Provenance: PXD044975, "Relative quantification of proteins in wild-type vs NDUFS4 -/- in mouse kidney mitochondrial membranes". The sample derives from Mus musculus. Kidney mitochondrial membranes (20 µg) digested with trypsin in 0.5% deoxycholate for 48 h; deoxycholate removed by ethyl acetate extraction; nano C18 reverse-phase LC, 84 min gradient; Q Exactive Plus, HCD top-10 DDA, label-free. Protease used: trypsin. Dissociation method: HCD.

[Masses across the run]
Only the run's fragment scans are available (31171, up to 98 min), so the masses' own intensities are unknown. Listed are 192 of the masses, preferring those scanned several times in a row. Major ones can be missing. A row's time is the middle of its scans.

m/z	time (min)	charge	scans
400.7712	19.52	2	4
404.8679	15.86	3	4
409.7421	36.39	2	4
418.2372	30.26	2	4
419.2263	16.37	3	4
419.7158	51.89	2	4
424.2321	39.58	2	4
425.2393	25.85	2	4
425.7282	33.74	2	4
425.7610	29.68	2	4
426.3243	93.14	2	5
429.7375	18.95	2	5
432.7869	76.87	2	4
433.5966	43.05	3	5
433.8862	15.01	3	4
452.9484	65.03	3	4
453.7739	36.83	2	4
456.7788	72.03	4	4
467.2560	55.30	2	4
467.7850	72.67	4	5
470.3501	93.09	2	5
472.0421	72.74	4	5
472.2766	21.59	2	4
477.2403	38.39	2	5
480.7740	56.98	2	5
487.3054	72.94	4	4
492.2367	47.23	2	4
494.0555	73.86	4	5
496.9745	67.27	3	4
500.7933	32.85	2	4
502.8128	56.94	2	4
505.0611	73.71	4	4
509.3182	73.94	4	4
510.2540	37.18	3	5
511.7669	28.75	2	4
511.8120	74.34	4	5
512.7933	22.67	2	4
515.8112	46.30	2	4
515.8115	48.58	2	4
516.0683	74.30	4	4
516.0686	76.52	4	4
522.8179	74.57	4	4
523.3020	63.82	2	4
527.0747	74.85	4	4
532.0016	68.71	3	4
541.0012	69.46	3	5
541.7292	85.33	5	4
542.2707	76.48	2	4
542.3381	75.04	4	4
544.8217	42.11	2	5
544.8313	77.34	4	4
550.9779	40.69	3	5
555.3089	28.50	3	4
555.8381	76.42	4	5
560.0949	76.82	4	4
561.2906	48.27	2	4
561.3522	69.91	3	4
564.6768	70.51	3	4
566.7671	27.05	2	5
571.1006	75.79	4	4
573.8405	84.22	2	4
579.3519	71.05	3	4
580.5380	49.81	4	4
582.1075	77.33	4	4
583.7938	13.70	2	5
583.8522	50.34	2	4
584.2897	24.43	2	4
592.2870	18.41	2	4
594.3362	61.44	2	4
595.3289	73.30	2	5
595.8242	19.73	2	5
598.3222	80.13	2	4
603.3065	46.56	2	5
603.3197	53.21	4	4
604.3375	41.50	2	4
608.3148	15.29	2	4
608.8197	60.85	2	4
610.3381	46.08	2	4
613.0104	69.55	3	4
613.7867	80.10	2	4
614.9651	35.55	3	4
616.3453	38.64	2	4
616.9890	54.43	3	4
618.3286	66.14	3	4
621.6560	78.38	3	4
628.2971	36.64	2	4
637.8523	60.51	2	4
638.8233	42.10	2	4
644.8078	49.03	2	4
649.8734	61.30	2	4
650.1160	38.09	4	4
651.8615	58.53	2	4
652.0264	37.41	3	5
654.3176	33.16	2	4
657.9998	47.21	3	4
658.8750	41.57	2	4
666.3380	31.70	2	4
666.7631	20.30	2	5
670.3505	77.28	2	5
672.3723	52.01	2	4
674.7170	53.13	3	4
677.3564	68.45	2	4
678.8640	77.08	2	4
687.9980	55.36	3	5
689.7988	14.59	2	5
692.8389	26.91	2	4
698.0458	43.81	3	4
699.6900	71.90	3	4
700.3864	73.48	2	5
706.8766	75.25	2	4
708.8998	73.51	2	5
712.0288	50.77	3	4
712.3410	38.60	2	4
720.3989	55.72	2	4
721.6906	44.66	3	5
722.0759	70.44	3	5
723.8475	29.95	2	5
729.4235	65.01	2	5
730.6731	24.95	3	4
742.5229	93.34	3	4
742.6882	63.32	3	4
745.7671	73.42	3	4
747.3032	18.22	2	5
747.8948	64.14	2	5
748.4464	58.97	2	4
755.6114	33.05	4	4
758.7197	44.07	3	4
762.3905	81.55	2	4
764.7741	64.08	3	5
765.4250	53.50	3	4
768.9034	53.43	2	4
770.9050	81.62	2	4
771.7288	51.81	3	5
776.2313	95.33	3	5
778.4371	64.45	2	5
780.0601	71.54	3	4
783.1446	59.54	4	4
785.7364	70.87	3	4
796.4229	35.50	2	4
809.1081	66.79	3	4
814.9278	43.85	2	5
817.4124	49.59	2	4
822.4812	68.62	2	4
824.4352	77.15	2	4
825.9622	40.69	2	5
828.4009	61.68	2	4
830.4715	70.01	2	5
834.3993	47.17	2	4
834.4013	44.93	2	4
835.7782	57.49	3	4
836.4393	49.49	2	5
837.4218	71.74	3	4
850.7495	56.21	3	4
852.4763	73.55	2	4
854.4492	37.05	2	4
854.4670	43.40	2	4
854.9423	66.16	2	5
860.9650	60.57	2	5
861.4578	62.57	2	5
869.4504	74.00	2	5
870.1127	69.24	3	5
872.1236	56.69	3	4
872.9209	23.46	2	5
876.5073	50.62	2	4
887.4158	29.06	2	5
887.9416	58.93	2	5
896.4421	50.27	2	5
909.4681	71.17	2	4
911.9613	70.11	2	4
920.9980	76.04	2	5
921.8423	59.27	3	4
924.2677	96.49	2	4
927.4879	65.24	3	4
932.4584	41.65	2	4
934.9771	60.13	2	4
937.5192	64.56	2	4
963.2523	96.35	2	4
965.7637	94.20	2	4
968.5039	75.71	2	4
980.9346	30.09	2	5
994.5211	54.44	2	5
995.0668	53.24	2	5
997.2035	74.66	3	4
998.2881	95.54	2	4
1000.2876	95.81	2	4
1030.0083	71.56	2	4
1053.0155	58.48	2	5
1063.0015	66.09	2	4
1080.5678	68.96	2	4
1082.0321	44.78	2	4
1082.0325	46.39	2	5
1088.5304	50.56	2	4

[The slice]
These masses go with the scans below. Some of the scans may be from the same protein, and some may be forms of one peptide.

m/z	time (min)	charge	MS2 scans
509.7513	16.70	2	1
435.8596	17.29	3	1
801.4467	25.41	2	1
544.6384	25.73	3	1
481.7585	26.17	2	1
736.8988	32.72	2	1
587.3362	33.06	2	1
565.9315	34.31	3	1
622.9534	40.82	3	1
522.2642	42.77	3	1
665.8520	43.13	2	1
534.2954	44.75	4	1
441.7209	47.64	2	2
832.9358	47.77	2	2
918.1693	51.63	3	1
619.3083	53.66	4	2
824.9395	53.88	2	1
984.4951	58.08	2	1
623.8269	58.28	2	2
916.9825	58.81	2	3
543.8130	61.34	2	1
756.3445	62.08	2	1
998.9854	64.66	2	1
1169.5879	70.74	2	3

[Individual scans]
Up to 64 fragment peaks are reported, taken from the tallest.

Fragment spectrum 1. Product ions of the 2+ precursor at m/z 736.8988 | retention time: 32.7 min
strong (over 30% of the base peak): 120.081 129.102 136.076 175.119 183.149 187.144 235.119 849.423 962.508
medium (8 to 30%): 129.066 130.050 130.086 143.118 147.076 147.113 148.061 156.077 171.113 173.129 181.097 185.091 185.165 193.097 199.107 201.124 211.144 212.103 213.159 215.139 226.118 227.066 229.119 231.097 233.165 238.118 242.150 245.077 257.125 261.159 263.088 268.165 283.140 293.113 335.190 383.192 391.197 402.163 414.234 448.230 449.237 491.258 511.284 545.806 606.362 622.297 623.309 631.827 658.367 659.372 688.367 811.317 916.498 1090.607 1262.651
Peak annotations:
- y1 +R, 175.119
- y5, 491.258
- y6 +M, 622.297
- y8 +NI, 849.423
- y9 +L, 962.508
- y10 +K, 1090.607
- y10^2, 545.806
- y12 +GD, 1262.651
- y12^2, 631.827
- y13^2 +I, 688.367
- b2 +PI, 211.144
- b3 +G, 268.165
- b4 +D, 383.192
- b5 +K, 511.284
- y12-NH3^2, 623.309
- b6-H2O, 606.362
- a2, 183.149
- int. IGDK, 414.234
Suggested sequence: PIGDKLNIMTAGSR, 99%

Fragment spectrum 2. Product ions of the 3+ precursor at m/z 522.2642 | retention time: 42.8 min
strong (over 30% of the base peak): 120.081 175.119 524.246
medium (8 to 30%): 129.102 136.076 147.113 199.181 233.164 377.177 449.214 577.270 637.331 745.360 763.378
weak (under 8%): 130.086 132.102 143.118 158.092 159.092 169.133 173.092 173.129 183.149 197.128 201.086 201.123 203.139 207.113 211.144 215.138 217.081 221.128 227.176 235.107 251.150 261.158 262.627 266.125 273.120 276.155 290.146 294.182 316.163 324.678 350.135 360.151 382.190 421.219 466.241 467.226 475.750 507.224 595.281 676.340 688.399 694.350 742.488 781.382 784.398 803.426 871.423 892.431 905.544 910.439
Peak annotations:
- y1 +R, 175.119
- y2 +D, 290.146
- y3 +S, 377.177
- y4 +F, 524.246
- y4^2, 262.627
- y5 +L, 637.331
- y6 +F, 784.398
- y7 +S, 871.423
- b2 +ES, 217.081
- b4 +LH, 467.226
- b5 +Q, 595.281
- b6 +V, 694.350
- b7 +S, 781.382
- y1-NH3, 158.092
- y2-NH3, 273.120
- y3-NH3, 360.151
- y4-NH3, 507.224
- b4-H2O, 449.214
- b5-H2O, 577.270
- b6-H2O, 676.340
- b7-H2O, 763.378
- b7-H2O^2, 382.190
- b8-H2O, 910.439
- int. SL-CO, 173.129
- int. SL, 201.123
- int. SF-CO, 207.113
- int. FL-CO, 233.164
- int. SF, 235.107
- int. LH, 251.150
- int. FL, 261.158
- int. HQ, 266.125
- int. FSD, 350.135
- int. SLHQ, 466.241
- immonium F, 120.081
Suggested sequence: ESLHQVSFLFSDR, 99%

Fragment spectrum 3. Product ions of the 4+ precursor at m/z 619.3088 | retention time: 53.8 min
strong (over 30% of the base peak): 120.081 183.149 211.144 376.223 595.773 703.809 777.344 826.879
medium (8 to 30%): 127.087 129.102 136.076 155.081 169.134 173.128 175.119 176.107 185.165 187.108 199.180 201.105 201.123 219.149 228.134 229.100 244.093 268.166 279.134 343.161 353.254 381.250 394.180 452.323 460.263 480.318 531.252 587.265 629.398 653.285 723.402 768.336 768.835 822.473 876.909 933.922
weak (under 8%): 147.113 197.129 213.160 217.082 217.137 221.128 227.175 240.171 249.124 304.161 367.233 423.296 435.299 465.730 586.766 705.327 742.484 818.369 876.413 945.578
Peak annotations:
- y1 +R, 175.119
- y2 +E, 304.161
- y3 +R, 460.263
- y7^2, 465.730
- y8^2 +M, 531.252
- y9^2 +E, 595.773
- y10^2 +D, 653.285
- y11^2 +T, 703.809
- y12^2 +F, 777.344
- y13^2 +V, 826.879
- y14^2 +V, 876.413
- y15^2 +D, 933.922
- b2 +GP, 155.081
- b3 +L, 268.166
- b4 +L, 381.250
- b5 +V, 480.318
- b7 +QD, 723.402
- b8 +V, 822.473
- y5-NH3, 705.327
- y9-H2O^2, 586.766
- y12-H2O^2, 768.336
- y12-NH3^2, 768.835
- y13-NH3^2, 818.369
- a2, 127.087
- a3, 240.171
- a4, 353.254
- a5, 452.323
- int. PL-CO, 183.149
- int. LV-CO, 185.165
- int. LL-CO, 199.180
- int. PL, 211.144
- int. LV, 213.160
- int. TD, 217.082
- int. FT-CO, 221.128
- int. LL, 227.175
- int. VQ, 228.134
- int. QD, 244.093
- int. FT, 249.124
- int. VQD, 343.161
- int. PLLV, 423.296
- immonium F, 120.081
- y14^2 iso1, 876.909
Suggested sequence: GPLLVQDVVFTDEMAHFDRER, 99%

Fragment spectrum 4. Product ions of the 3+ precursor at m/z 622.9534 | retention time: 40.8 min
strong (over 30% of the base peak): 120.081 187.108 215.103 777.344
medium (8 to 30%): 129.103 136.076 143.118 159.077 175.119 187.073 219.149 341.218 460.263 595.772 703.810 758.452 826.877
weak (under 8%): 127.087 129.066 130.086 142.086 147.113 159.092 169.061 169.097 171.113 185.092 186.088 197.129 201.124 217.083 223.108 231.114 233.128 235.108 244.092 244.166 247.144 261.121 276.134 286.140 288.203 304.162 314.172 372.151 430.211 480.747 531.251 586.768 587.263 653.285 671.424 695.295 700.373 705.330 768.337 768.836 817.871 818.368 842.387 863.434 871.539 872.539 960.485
Compared with scan 3, this peptide measures about 607.37 Da lighter. The peaks in common include scan 3's y2, y3, y8^2, y9^2, y10^2, y11^2, y12^2 and y13^2. Moved by the same mass: scan 3's b8 to 215.103 (b2 here).
Peak annotations:
- y1 +R, 175.119
- y2 +E, 304.162
- y3 +R, 460.263
- y6^2 +HFD, 430.211
- y8^2 +MA, 531.251
- y9^2 +E, 595.772
- y10^2 +D, 653.285
- y11^2 +T, 703.810
- y12^2 +F, 777.344
- y13^2 +V, 826.877
- b2 +DV, 215.103
- b3 +V, 314.172
- y5-NH3, 705.330
- y6-NH3, 842.387
- y9-H2O^2, 586.768
- y9-NH3^2, 587.263
- y12-H2O^2, 768.337
- y12-NH3^2, 768.836
- y13-H2O^2, 817.871
- y13-NH3^2, 818.368
- b12-H2O^2, 695.295
- a2, 187.108
- int. TD, 217.083
- int. VF-CO, 219.149
- int. VF, 247.144
- immonium F, 120.081
Suggested sequence: DVVFTDEMAHFDRER, 99%

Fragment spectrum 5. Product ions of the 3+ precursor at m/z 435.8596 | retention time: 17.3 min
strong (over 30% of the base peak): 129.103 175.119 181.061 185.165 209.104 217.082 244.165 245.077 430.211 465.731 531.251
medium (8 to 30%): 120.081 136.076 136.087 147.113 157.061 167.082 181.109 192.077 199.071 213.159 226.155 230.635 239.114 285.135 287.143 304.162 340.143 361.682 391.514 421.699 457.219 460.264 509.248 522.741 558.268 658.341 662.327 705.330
Compared with scan 4, this peptide measures about 561.28 Da lighter. Shared peaks include that scan's y1, y2, y3, y6^2 and y8^2.
Peak annotations:
- y1 +R, 175.119
- y2 +E, 304.162
- y3 +R, 460.264
- y3^2, 230.635
- y5^2 +FD, 361.682
- y6^2 +H, 430.211
- y7^2 +A, 465.731
- y8^2 +M, 531.251
- b2 +DE, 245.077
- y4-NH3, 558.268
- y5-NH3, 705.330
- y6-NH3^2, 421.699
- y7-NH3^2, 457.219
- y8-NH3^2, 522.741
- a2, 217.082
- int. AH-CO, 181.109
- int. AH, 209.104
- int. HF, 285.135
- int. MAH, 340.143
- immonium F, 120.081
Suggested sequence: DEMAHFDRER, 99%

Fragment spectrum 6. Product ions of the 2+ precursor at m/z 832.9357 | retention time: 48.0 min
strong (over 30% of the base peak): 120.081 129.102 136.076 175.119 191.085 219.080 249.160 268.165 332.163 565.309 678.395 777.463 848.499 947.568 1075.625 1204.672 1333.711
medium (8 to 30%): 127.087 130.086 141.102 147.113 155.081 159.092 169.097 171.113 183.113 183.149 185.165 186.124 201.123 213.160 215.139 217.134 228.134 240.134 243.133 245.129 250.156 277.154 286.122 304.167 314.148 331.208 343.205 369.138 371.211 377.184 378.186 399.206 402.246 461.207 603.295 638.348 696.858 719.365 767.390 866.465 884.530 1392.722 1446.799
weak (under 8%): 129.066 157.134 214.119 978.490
Peak annotations:
- y1 +R, 175.119
- y3 +GV, 331.208
- y4 +A, 402.246
- y5 +Y, 565.309
- y6 +I, 678.395
- y7 +V, 777.463
- y8 +A, 848.499
- y9 +V, 947.568
- y10 +Q, 1075.625
- y11 +E, 1204.672
- y12 +E, 1333.711
- y13 +I, 1446.799
- b2 +M[Oxidation]A, 219.080
- b3 +I, 332.163
- b4 +E, 461.207
- b2-CH4SO, 155.081
- b3-CH4SO, 268.165
- a2, 191.085
- a3, 304.167
- int. AG, 129.066
- int. VA, 171.113
- int. VI-CO, 185.165
- int. VI, 213.160
- int. IE-CO, 215.139
- int. QV, 228.134
- int. IE, 243.133
- int. IY-CO, 249.160
- int. IY, 277.154
- immonium Y, 136.076
Suggested sequence: M[Oxidation]AIEEQVAVIYAGVR, 99%

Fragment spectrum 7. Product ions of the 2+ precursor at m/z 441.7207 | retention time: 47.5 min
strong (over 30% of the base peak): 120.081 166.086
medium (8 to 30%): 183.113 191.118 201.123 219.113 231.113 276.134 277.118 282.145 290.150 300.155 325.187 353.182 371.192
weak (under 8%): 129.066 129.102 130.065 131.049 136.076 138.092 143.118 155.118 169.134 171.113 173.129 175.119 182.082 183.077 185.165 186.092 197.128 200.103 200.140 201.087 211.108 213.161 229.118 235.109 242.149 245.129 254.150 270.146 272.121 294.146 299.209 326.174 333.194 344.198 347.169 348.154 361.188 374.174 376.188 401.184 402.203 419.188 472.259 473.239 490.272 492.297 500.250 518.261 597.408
Peak annotations:
- y1 +F, 166.086
- y2 +Q, 294.146
- b2 +EV, 229.118
- b3 +A, 300.155
- b4 +A, 371.192
- b5 +F, 518.261
- y2-H2O, 276.134
- y2-NH3, 277.118
- y3-H2O, 347.169
- y3-NH3, 348.154
- b2-H2O, 211.108
- b3-H2O, 282.145
- b4-H2O, 353.182
- b5-H2O, 500.250
- a2, 201.123
- int. VA-CO, 143.118
- int. VA, 171.113
- int. AF-CO, 191.118
- int. AQ, 200.103
- int. AF, 219.113
- int. VAA, 242.149
- int. AAF, 290.150
- int. AAFA, 361.188
- immonium F, 120.081
Suggested sequence: EVAAFAQF, 99%

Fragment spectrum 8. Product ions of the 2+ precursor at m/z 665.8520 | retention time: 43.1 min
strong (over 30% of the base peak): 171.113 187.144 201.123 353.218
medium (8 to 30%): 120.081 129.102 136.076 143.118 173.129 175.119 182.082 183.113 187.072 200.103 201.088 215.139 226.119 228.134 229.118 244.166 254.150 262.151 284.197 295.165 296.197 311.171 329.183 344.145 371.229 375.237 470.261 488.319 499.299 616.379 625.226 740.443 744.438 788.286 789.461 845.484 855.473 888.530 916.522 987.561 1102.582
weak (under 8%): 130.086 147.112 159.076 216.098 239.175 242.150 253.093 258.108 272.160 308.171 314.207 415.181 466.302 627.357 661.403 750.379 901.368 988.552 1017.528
Peak annotations:
- y1 +R, 175.119
- y2 +S, 262.151
- y3 +L, 375.237
- y4 +L, 488.319
- y5 +Q, 616.379
- y6 +Q, 744.438
- y7 +T, 845.484
- y8 +A, 916.522
- y9 +A, 987.561
- y10 +D, 1102.582
- b2 +DL, 229.118
- b3 +D, 344.145
- b4 +A, 415.181
- a2, 201.123
- int. DAA, 258.108
- int. LLS-H2O, 296.197
- int. LLS, 314.207
Suggested sequence: DLDAATQQLLSR, 99%

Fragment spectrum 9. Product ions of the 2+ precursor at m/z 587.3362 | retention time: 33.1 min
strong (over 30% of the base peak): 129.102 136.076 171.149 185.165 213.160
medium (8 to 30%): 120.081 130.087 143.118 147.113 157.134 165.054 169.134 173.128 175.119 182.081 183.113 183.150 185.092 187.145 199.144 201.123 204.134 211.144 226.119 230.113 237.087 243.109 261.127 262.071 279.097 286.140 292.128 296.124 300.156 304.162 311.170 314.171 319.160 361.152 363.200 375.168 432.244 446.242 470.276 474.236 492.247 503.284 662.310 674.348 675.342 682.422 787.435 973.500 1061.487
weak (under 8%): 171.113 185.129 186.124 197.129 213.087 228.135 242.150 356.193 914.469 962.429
Peak annotations:
- y1 +Y, 182.081
- y2 +N, 296.124
- y4 +PV, 492.247
- b2 +LV, 213.160
- b6, 682.422
- y2-NH3, 279.097
- y4-H2O, 474.236
- a2, 185.165
- int. NPV, 311.170
- int. LNKN, 470.276
- immonium Y, 136.076
Suggested sequence: LVLNKNPVNY, 70%

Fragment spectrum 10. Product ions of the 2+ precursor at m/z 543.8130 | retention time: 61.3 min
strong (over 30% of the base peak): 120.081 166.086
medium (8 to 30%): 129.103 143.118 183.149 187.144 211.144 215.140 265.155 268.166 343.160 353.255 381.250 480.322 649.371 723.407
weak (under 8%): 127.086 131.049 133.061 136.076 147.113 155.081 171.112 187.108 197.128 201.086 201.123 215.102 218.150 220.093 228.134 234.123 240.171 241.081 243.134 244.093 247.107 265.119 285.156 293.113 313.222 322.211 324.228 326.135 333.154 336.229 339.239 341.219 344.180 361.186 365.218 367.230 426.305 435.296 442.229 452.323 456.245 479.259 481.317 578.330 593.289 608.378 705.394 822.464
Relative to scan 3, the neutral mass is about 1387.59 Da lighter. Shared peaks include scan 3's b2, b3, b4, b5, b7 and b8.
Peak annotations:
- y1 +F, 166.086
- y2 +V, 265.155
- b2 +GP, 155.081
- b3 +L, 268.166
- b4 +L, 381.250
- b5 +V, 480.322
- b6 +Q, 608.378
- b7 +D, 723.407
- b8 +V, 822.464
- b7-H2O, 705.394
- a2, 127.086
- a3, 240.171
- a4, 353.255
- a5, 452.323
- int. PL-CO, 183.149
- int. DV-CO, 187.108
- int. PL, 211.144
- int. DV, 215.102
- int. VQ, 228.134
- int. QD, 244.093
- int. PLL, 324.228
- int. LVQ, 341.219
- int. VQD, 343.160
- int. VQDV, 442.229
- int. LVQD, 456.245
- immonium F, 120.081
Suggested sequence: GPLLVQDVVF, 99%

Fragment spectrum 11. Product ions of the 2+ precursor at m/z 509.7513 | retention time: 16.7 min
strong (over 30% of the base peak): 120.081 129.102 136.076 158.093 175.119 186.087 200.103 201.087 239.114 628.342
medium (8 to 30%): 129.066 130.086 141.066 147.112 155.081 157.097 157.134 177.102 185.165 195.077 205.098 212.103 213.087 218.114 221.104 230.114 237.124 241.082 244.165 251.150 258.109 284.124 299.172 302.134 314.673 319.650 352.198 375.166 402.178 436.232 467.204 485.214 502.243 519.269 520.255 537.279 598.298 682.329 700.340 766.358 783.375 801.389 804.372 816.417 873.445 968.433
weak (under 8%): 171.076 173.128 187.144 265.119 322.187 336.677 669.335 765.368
Peak annotations:
- y2 +QA, 218.114
- b2 +NA, 186.087
- b3 +I, 299.172
- b4 +H, 436.232
- b5 +T, 537.279
- b6 +Y, 700.340
- b7 +T, 801.389
- y2-H2O, 200.103
- y2-NH3, 201.087
- y3-NH3, 302.134
- b5-H2O, 519.269
- b5-NH3, 520.255
- b6-H2O, 682.329
- b7-H2O, 783.375
- a2, 158.093
- int. AIH, 322.187
- int. IHT, 352.198
- int. HTY, 402.178
- immonium Y, 136.076
Suggested sequence: NAIHTYTQA, 99%

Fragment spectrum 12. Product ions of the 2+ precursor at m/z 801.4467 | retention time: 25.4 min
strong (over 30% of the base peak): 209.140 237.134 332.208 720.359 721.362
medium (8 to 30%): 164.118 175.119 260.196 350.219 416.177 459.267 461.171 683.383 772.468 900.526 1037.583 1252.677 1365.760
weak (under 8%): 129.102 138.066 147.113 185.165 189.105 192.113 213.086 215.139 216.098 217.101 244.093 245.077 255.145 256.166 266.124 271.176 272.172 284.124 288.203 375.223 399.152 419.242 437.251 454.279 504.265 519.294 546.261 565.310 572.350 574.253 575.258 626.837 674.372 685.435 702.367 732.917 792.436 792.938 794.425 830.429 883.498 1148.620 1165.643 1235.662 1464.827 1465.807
Peak annotations:
- y1 +R, 175.119
- y2 +I, 288.203
- y4 +GN, 459.267
- y5 +L, 572.350
- y6 +L, 685.435
- y7 +S, 772.468
- y8 +Q, 900.526
- y9 +H, 1037.583
- y9^2, 519.294
- y10 +Q, 1165.643
- y11 +S, 1252.677
- y11^2, 626.837
- y12 +I, 1365.760
- y12^2, 683.383
- y13 +V, 1464.827
- y13^2, 732.917
- b2 +HV, 237.134
- b3 +I, 350.219
- b4 +S, 437.251
- b5 +Q, 565.310
- b6 +H, 702.367
- b7 +Q, 830.429
- y2-NH3, 271.176
- y8-NH3, 883.498
- y10-NH3, 1148.620
- y12-H2O^2, 674.372
- b3-H2O, 332.208
- b4-H2O, 419.242
- a2, 209.140
- precursor-H2O^2, 792.436
- precursor-NH3^2, 792.938
- int. SQ, 216.098
- int. QH, 266.124
Suggested sequence: HVISQHQSLLGNIR, 99%

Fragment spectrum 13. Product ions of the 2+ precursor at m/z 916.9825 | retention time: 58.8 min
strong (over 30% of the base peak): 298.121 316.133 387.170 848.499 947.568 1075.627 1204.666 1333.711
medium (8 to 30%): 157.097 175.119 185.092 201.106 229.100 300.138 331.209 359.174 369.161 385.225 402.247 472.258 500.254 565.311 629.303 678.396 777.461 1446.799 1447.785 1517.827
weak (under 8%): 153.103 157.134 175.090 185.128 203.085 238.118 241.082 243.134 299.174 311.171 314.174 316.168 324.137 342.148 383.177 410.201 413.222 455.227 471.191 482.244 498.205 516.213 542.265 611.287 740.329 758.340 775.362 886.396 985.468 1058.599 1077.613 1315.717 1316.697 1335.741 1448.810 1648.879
Relative to scan 6, the neutral mass is about 168.09 Da heavier. Shared peaks include scan 6's y6, y7, y8, y9, y10, y11, y12 and y13. Shifted by that mass: scan 6's b2 to 387.170 (b4 here), b3 to 500.254 (b5 here), b4 to 629.303 (b6 here).
Peak annotations:
- y1 +R, 175.119
- y3 +GV, 331.209
- y4 +A, 402.247
- y5 +Y, 565.311
- y6 +I, 678.396
- y7 +V, 777.461
- y8 +A, 848.499
- y9 +V, 947.568
- y10 +Q, 1075.627
- y11 +E, 1204.666
- y12 +E, 1333.711
- y13 +I, 1446.799
- y14 +A, 1517.827
- y15 +M, 1648.879
- b2 +SP, 185.092
- b3 +M, 316.133
- b4 +A, 387.170
- b5 +I, 500.254
- b6 +E, 629.303
- b7 +E, 758.340
- b8 +Q, 886.396
- b9 +V, 985.468
- y10-NH3, 1058.599
- y12-NH3, 1316.697
- b3-H2O, 298.121
- b4-H2O, 369.161
- b5-H2O, 482.244
- b6-H2O, 611.287
- b7-H2O, 740.329
- a2, 157.097
- a4, 359.174
- a5, 472.258
- int. AI-CO, 157.134
- int. MA-CO, 175.090
- int. AI, 185.128
- int. PM-CO, 201.106
- int. MA, 203.085
- int. PM, 229.100
- int. IE, 243.134
- int. QVA, 299.174
- int. PMA, 300.138
- int. MAI, 316.168
- int. PMAI, 413.222
- int. PMAIE, 542.265
Suggested sequence: SPMAIEEQVAVIYAGVR, 99%

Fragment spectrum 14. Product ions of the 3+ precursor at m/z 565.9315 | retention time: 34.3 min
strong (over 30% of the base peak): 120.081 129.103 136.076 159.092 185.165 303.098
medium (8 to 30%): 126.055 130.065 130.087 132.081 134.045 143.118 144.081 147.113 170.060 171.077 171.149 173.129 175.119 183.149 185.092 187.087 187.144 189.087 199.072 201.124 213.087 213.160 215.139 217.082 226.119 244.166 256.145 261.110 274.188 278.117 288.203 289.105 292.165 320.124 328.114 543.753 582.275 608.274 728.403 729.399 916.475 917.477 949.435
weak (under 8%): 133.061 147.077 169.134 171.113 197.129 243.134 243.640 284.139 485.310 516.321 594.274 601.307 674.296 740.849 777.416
Peak annotations:
- y1 +D, 134.045
- y2 +W, 320.124
- b8-H2O, 916.475
- immonium W, 159.092
Suggested sequence: NPQTHLKDPDMVWD, 40%

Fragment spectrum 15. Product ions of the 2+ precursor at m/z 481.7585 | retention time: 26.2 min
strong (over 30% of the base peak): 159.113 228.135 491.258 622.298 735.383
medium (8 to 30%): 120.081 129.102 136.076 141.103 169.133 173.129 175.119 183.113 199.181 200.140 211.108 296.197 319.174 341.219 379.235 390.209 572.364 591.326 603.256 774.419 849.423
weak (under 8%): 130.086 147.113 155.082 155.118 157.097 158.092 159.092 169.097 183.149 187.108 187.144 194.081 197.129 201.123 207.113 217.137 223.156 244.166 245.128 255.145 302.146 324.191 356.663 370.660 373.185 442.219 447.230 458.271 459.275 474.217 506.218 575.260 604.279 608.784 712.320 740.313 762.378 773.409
Relative to scan 1, this peptide measures about 510.28 Da lighter. Recurring here: scan 1's y1, y5, y6 and y8.
Peak annotations:
- y1 +R, 175.119
- y3 +GS, 319.174
- y4 +A, 390.209
- y5 +T, 491.258
- y6 +M, 622.298
- y7 +I, 735.383
- y8 +N, 849.423
- b2 +LN, 228.135
- b3 +I, 341.219
- y1-NH3, 158.092
- y2-NH3, 245.128
- y3-NH3, 302.146
- y4-NH3, 373.185
- b2-NH3, 211.108
- b3-NH3, 324.191
- a2, 200.140
Suggested sequence: LNIMTAGSR, 99%

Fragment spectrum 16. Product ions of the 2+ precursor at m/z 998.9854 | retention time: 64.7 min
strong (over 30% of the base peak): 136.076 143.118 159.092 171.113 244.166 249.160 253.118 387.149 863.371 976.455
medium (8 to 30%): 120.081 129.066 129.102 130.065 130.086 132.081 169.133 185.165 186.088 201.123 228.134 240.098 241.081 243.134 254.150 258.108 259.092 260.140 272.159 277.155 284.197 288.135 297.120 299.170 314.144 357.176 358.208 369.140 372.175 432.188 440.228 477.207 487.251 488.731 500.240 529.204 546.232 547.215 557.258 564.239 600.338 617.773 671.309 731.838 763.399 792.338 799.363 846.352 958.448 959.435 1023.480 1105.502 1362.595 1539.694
Peak annotations:
- y2 +YA, 253.118
- b2 +QG, 186.088
- b3 +Q, 314.144
- b4 +Y, 477.207
- b5 +S, 564.239
- b7 +PM, 792.338
- b8 +A, 863.371
- b9 +I, 976.455
- b10 +E, 1105.502
- b12 +EQ, 1362.595
- b3-NH3, 297.120
- b5-H2O, 546.232
- b5-NH3, 547.215
- b8-NH3, 846.352
- b9-H2O, 958.448
- b9-NH3, 959.435
- int. AVI, 284.197
- int. QVA, 299.170
- int. EQV, 357.176
- int. EEQ-H2O, 369.140
- int. IEE, 372.175
- int. EEQ, 387.149
- int. PMAIEE, 671.309
- immonium Y, 136.076
Suggested sequence: QGQYSPMAIEEQVAVIYA, 99%

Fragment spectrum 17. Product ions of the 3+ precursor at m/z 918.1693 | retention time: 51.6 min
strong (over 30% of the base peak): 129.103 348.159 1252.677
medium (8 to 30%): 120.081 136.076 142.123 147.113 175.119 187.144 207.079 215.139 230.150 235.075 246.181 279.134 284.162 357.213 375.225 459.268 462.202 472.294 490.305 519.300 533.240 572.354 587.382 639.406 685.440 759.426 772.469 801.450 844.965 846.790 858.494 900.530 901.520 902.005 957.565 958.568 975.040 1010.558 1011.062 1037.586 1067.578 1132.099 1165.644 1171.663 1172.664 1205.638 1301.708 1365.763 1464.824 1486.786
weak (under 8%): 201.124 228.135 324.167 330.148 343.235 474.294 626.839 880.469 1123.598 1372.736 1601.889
Relative to scan 12, this peptide measures about 1150.61 Da heavier. Shared peaks include scan 12's y8, y9, y9^2, y10, y11, y11^2, y12 and y13.
Peak annotations:
- y1 +R, 175.119
- y4 +GNI, 459.268
- y5 +L, 572.354
- y6 +L, 685.440
- y7 +S, 772.469
- y8 +Q, 900.530
- y9 +H, 1037.586
- y9^2, 519.300
- y10 +Q, 1165.644
- y11 +S, 1252.677
- y11^2, 626.839
- y12 +I, 1365.763
- y13 +V, 1464.824
- y14 +H, 1601.889
- y14^2, 801.450
- y15^2 +S, 844.965
- y17^2 +FL, 975.040
- y18^2 +A, 1010.558
- y19^2 +N, 1067.578
- y20^2 +E, 1132.099
- y21^2 +F, 1205.638
- y22^3 +K, 846.790
- y23^3 +T, 880.469
- b2 +IT, 215.139
- b3 +K, 343.235
- b4 +F, 490.305
- y20-NH3^2, 1123.598
- b4-H2O, 472.294
- a2, 187.144
- int. LS, 201.124
- int. NI, 228.135
- int. TK, 230.150
- int. SHV, 324.167
- immonium F, 120.081
- y18^2 iso1, 1011.062
Suggested sequence: ITKFENAFLSHVISQHQSLLGNIR, 99%
Likely interfering peptide: M[Oxidation]SINAEDVVVGDLVEVK/2 at m/z 916.97, with y1 147.113, b2 235.075, y2 246.181, b3 348.159, y3 375.225, b4 462.202, y4 474.294, b5 533.240, y5 587.382, y7 759.426, y8 858.494, y9 957.565, y11 1171.663

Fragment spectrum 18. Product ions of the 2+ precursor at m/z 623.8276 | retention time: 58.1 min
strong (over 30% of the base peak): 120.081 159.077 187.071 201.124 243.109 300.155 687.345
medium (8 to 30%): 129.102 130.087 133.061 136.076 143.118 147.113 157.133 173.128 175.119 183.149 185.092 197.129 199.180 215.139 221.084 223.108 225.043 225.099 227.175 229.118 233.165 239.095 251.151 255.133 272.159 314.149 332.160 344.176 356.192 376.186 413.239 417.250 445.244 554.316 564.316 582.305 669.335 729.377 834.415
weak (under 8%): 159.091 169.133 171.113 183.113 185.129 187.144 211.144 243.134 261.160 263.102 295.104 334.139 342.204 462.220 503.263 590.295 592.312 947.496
Peak annotations:
- y2 +HS, 243.109
- y3 +I, 356.192
- y4 +F, 503.263
- y5 +S, 590.295
- y6 +P, 687.345
- y6^2, 344.176
- y7 +F, 834.415
- y8 +L, 947.496
- b2 +DA, 187.071
- b3 +I, 300.155
- b4 +L, 413.239
- y2-H2O, 225.099
- y6-H2O, 669.335
- a2, 159.077
- a3, 272.159
- int. AI-CO, 157.133
- int. PS, 185.092
- int. AI, 185.129
- int. IL-CO, 199.180
- int. IL, 227.175
- int. LF-CO, 233.165
- int. IH, 251.151
- int. LF, 261.160
- int. FPS-H2O, 314.149
- int. FPS, 332.160
- int. LFPS, 445.244
- int. PSFIH, 582.305
- immonium F, 120.081
Suggested sequence: DAILFPSFIHS, 50% / DALLFPSFIHS, 50%

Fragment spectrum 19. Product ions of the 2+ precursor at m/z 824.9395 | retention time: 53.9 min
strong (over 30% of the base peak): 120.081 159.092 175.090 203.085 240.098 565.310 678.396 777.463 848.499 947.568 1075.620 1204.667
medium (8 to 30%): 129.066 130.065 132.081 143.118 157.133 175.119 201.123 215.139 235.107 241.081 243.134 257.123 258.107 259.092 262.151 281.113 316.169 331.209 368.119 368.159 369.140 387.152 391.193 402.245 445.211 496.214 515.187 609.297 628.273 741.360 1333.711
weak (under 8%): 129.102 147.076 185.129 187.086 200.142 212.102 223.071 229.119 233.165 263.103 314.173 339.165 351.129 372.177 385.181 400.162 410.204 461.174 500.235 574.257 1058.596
Compared with scan 6, this peptide measures about 15.99 Da lighter. The peaks in common include that scan's y5, y6, y7, y8, y9, y10, y11 and y12. Shifted by that mass: that scan's b2 to 203.085, b3 to 316.169, b4 to 445.211.
Peak annotations:
- y1 +R, 175.119
- y3 +GV, 331.209
- y4 +A, 402.245
- y5 +Y, 565.310
- y6 +I, 678.396
- y7 +V, 777.463
- y8 +A, 848.499
- y9 +V, 947.568
- y10 +Q, 1075.620
- y11 +E, 1204.667
- y12 +E, 1333.711
- b2 +MA, 203.085
- b3 +I, 316.169
- b4 +E, 445.211
- b5 +E, 574.257
- y10-NH3, 1058.596
- a2, 175.090
- int. AG, 129.066
- int. AI-CO, 157.133
- int. AI, 185.129
- int. IE-CO, 215.139
- int. YA, 235.107
- int. EQ-H2O, 240.098
- int. EE-H2O, 241.081
- int. IE, 243.134
- int. EQ, 258.107
- int. EE, 259.092
- int. AIE, 314.173
- int. EEQ-H2O, 369.140
- int. IEE, 372.177
- int. EEQ, 387.152
- int. IEEQ, 500.235
Suggested sequence: MAIEEQVAVIYAGVR, 99%

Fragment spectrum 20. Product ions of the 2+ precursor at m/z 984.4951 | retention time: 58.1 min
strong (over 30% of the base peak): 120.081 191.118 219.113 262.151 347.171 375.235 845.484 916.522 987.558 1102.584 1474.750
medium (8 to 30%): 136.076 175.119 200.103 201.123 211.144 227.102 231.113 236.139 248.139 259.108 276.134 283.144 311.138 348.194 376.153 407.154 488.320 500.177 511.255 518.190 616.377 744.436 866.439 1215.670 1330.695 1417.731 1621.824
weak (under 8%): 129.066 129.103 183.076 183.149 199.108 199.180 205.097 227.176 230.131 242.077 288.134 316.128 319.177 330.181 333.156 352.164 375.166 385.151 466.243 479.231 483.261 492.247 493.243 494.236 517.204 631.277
Compared with scan 8, this peptide measures about 637.29 Da heavier. The peaks in common include that scan's y3, y4, y5, y6, y7, y8, y9 and y10.
Peak annotations:
- y1 +R, 175.119
- y2 +S, 262.151
- y3 +L, 375.235
- y4 +L, 488.320
- y5 +Q, 616.377
- y6 +Q, 744.436
- y7 +T, 845.484
- y8 +A, 916.522
- y9 +A, 987.558
- y10 +D, 1102.584
- y11 +L, 1215.670
- y12 +D, 1330.695
- y13 +S, 1417.731
- y14 +G, 1474.750
- y15 +F, 1621.824
- b2 +FA, 219.113
- b3 +Q, 347.171
- b4 +F, 494.236
- y16-H2O^2, 866.439
- a2, 191.118
- a3, 319.177
- a4, 466.243
- int. LL-CO, 199.180
- int. AQ, 200.103
- int. LS, 201.123
- int. FG, 205.097
- int. LL, 227.176
- int. QF-CO, 248.139
- int. QF, 276.134
- int. QFG, 333.156
- int. FGSD, 407.154
- immonium F, 120.081
Suggested sequence: FAQFGSDLDAATQQLLSR, 99%

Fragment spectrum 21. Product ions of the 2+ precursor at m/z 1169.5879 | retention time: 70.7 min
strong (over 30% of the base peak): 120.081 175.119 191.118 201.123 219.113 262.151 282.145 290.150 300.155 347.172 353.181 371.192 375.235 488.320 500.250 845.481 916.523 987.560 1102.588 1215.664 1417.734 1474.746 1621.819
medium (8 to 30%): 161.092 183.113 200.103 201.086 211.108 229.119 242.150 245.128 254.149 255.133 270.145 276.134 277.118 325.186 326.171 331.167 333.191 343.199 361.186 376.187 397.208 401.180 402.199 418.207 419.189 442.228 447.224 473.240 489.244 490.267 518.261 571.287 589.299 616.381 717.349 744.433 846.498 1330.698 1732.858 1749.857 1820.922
Relative to scan 20, this peptide measures about 370.19 Da heavier. Shared peaks include scan 20's y8, y9, y10, y11, y12, y13, y14 and y15. Shifted by that mass: scan 20's b2 to 589.299 (b6 here), b3 to 717.349 (b7 here).
Peak annotations:
- y1 +R, 175.119
- y2 +S, 262.151
- y3 +L, 375.235
- y4 +L, 488.320
- y5 +Q, 616.381
- y6 +Q, 744.433
- y7 +T, 845.481
- y8 +A, 916.523
- y9 +A, 987.560
- y10 +D, 1102.588
- y11 +L, 1215.664
- y12 +D, 1330.698
- y13 +S, 1417.734
- y14 +G, 1474.746
- y15 +F, 1621.819
- y16 +Q, 1749.857
- y17 +A, 1820.922
- b2 +EV, 229.119
- b3 +A, 300.155
- b4 +A, 371.192
- b5 +F, 518.261
- b6 +A, 589.299
- b7 +Q, 717.349
- y2-NH3, 245.128
- y16-NH3, 1732.858
- b2-H2O, 211.108
- b3-H2O, 282.145
- b4-H2O, 353.181
- b5-H2O, 500.250
- b6-H2O, 571.287
- a2, 201.123
- a4, 343.199
- a5, 490.267
- int. AF-CO, 191.118
- int. AQ, 200.103
- int. AF, 219.113
- int. QL, 242.150
- int. QF, 276.134
- int. AAF, 290.150
- int. FAQ, 347.172
- int. AAFA, 361.186
- int. AFAQ, 418.207
- immonium F, 120.081
Suggested sequence: EVAAFAQFGSDLDAATQQLLSR, 99%

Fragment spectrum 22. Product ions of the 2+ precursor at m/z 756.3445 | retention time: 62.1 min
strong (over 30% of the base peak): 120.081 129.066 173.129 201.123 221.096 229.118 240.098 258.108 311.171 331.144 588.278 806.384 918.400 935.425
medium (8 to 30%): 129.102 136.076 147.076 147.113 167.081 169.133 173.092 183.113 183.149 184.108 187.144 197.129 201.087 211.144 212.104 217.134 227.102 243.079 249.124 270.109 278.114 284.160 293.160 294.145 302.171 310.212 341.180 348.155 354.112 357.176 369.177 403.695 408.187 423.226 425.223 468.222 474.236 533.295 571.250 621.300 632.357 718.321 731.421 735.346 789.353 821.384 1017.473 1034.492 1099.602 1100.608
Peak annotations:
- y2 +MA, 221.096
- b2 +NP, 212.104
- b3 +V, 311.171
- b5 +NY, 588.278
- b6 +F, 735.346
- b7 +A, 806.384
- b8 +E, 935.425
- b9 +V, 1034.492
- y3-H2O, 331.144
- b3-H2O, 293.160
- b3-NH3, 294.145
- b4-NH3, 408.187
- b5-NH3, 571.250
- b6-NH3, 718.321
- b7-NH3, 789.353
- b8-NH3, 918.400
- b9-NH3, 1017.473
- a2, 184.108
- int. FAE, 348.155
- int. VEQ, 357.176
- int. PVNY, 474.236
- int. PVNYF, 621.300
- immonium F, 120.081
- immonium Y, 136.076
Suggested sequence: NPVNYFAEVEQMA, 99%

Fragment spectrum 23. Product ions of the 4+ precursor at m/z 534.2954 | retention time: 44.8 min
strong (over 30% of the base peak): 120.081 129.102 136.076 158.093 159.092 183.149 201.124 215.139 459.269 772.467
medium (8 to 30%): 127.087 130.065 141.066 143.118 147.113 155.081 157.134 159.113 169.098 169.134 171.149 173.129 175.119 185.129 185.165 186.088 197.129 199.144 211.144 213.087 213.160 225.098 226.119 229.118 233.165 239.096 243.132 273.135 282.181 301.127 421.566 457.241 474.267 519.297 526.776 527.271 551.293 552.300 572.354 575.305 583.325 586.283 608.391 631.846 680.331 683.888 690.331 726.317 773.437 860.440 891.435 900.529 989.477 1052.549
Relative to scan 12, this peptide measures about 532.27 Da heavier. Shared peaks include scan 12's y1, y4, y5, y7, y8 and y9^2.
Peak annotations:
- y1 +R, 175.119
- y4 +GNI, 459.269
- y5 +L, 572.354
- y7 +SL, 772.467
- y8 +Q, 900.529
- y9^2 +H, 519.297
- y10^2 +Q, 583.325
- b2 +NA, 186.088
- a2, 158.093
- immonium F, 120.081
Suggested sequence: NAFLSHVISQHQSLLGNIR, 90%

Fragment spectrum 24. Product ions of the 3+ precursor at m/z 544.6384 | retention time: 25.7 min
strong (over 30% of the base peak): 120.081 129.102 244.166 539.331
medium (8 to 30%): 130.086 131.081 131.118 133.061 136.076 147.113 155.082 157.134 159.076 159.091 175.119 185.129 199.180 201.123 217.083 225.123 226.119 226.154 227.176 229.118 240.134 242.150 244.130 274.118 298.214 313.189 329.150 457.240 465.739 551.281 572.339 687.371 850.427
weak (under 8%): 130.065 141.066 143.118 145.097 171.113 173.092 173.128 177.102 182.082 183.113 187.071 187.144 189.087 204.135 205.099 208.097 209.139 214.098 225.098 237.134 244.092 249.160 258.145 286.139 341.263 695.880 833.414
Peak annotations:
- y1 +K, 147.113
- y2 +P, 244.166
- y5 +AEK, 572.339
- y6 +N[Deamidated], 687.371
- y7 +Y, 850.427
- y12^2, 695.880
- b2 +IQ, 242.150
- b3 +A, 313.189
- y1-H2O, 129.102
- y1-NH3, 130.086
- y2-H2O, 226.154
- y7-NH3, 833.414
- b2-NH3, 225.123
- int. ALL, 298.214
- immonium Y, 136.076
Suggested sequence: IQALLDKYN[Deamidated]AEKPK, 99%

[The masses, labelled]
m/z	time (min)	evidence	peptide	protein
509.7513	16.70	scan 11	NAIHTYTQA	Cat
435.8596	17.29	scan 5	DEMAHFDRER	Cat
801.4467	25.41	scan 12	HVISQHQSLLGNIR	Atp5f1a
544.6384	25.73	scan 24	IQALLDKYN[Deamidated]AEKPK	Cat
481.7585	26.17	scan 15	LNIMTAGSR	Cat
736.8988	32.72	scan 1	PIGDKLNIMTAGSR	Cat
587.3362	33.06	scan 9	LVLNKNPVNY (uncertain)	Cat, if the peptide is right
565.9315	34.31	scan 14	NPQTHLKDPDMVWD (only a guess)	Cat, if the peptide is right
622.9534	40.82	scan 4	DVVFTDEMAHFDRER	Cat
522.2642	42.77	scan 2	ESLHQVSFLFSDR	Cat
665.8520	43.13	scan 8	DLDAATQQLLSR	Atp5f1a
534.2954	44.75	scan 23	NAFLSHVISQHQSLLGNIR	Atp5f1a
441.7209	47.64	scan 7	EVAAFAQF	Atp5f1a
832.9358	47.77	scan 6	M[Oxidation]AIEEQVAVIYAGVR	Atp5f1a
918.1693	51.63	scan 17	ITKFENAFLSHVISQHQSLLGNIR	Atp5f1a
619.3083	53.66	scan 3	GPLLVQDVVFTDEMAHFDRER	Cat
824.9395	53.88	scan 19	MAIEEQVAVIYAGVR	Atp5f1a
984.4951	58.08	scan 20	FAQFGSDLDAATQQLLSR	Atp5f1a
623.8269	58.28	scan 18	DAILFPSFIHS (I or L uncertain)	Cat
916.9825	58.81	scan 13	SPMAIEEQVAVIYAGVR	Atp5f1a
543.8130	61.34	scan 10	GPLLVQDVVF	Cat
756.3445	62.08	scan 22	NPVNYFAEVEQMA	Cat
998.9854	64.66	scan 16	QGQYSPMAIEEQVAVIYA	Atp5f1a
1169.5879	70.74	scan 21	EVAAFAQFGSDLDAATQQLLSR	Atp5f1a

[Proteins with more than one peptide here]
- Scans 1, 2, 3, 4, 5, 10, 11, 15, 18, 22 and 24: 11 peptides of Catalase (Cat, P24270). These scans cover residues 34-68, 157-167, 191-203, 321-333 and 493-515 of its 527 residues. Scans 9 and 14 may belong here too.
- Scans 6, 7, 8, 12, 13, 16, 17, 19, 20, 21 and 23: 10 peptides of ATP synthase F(1) complex subunit alpha, mitochondrial (Atp5f1a, Q03265). These scans cover residues 442-463, 473-493 and 504-527 of its 553 residues.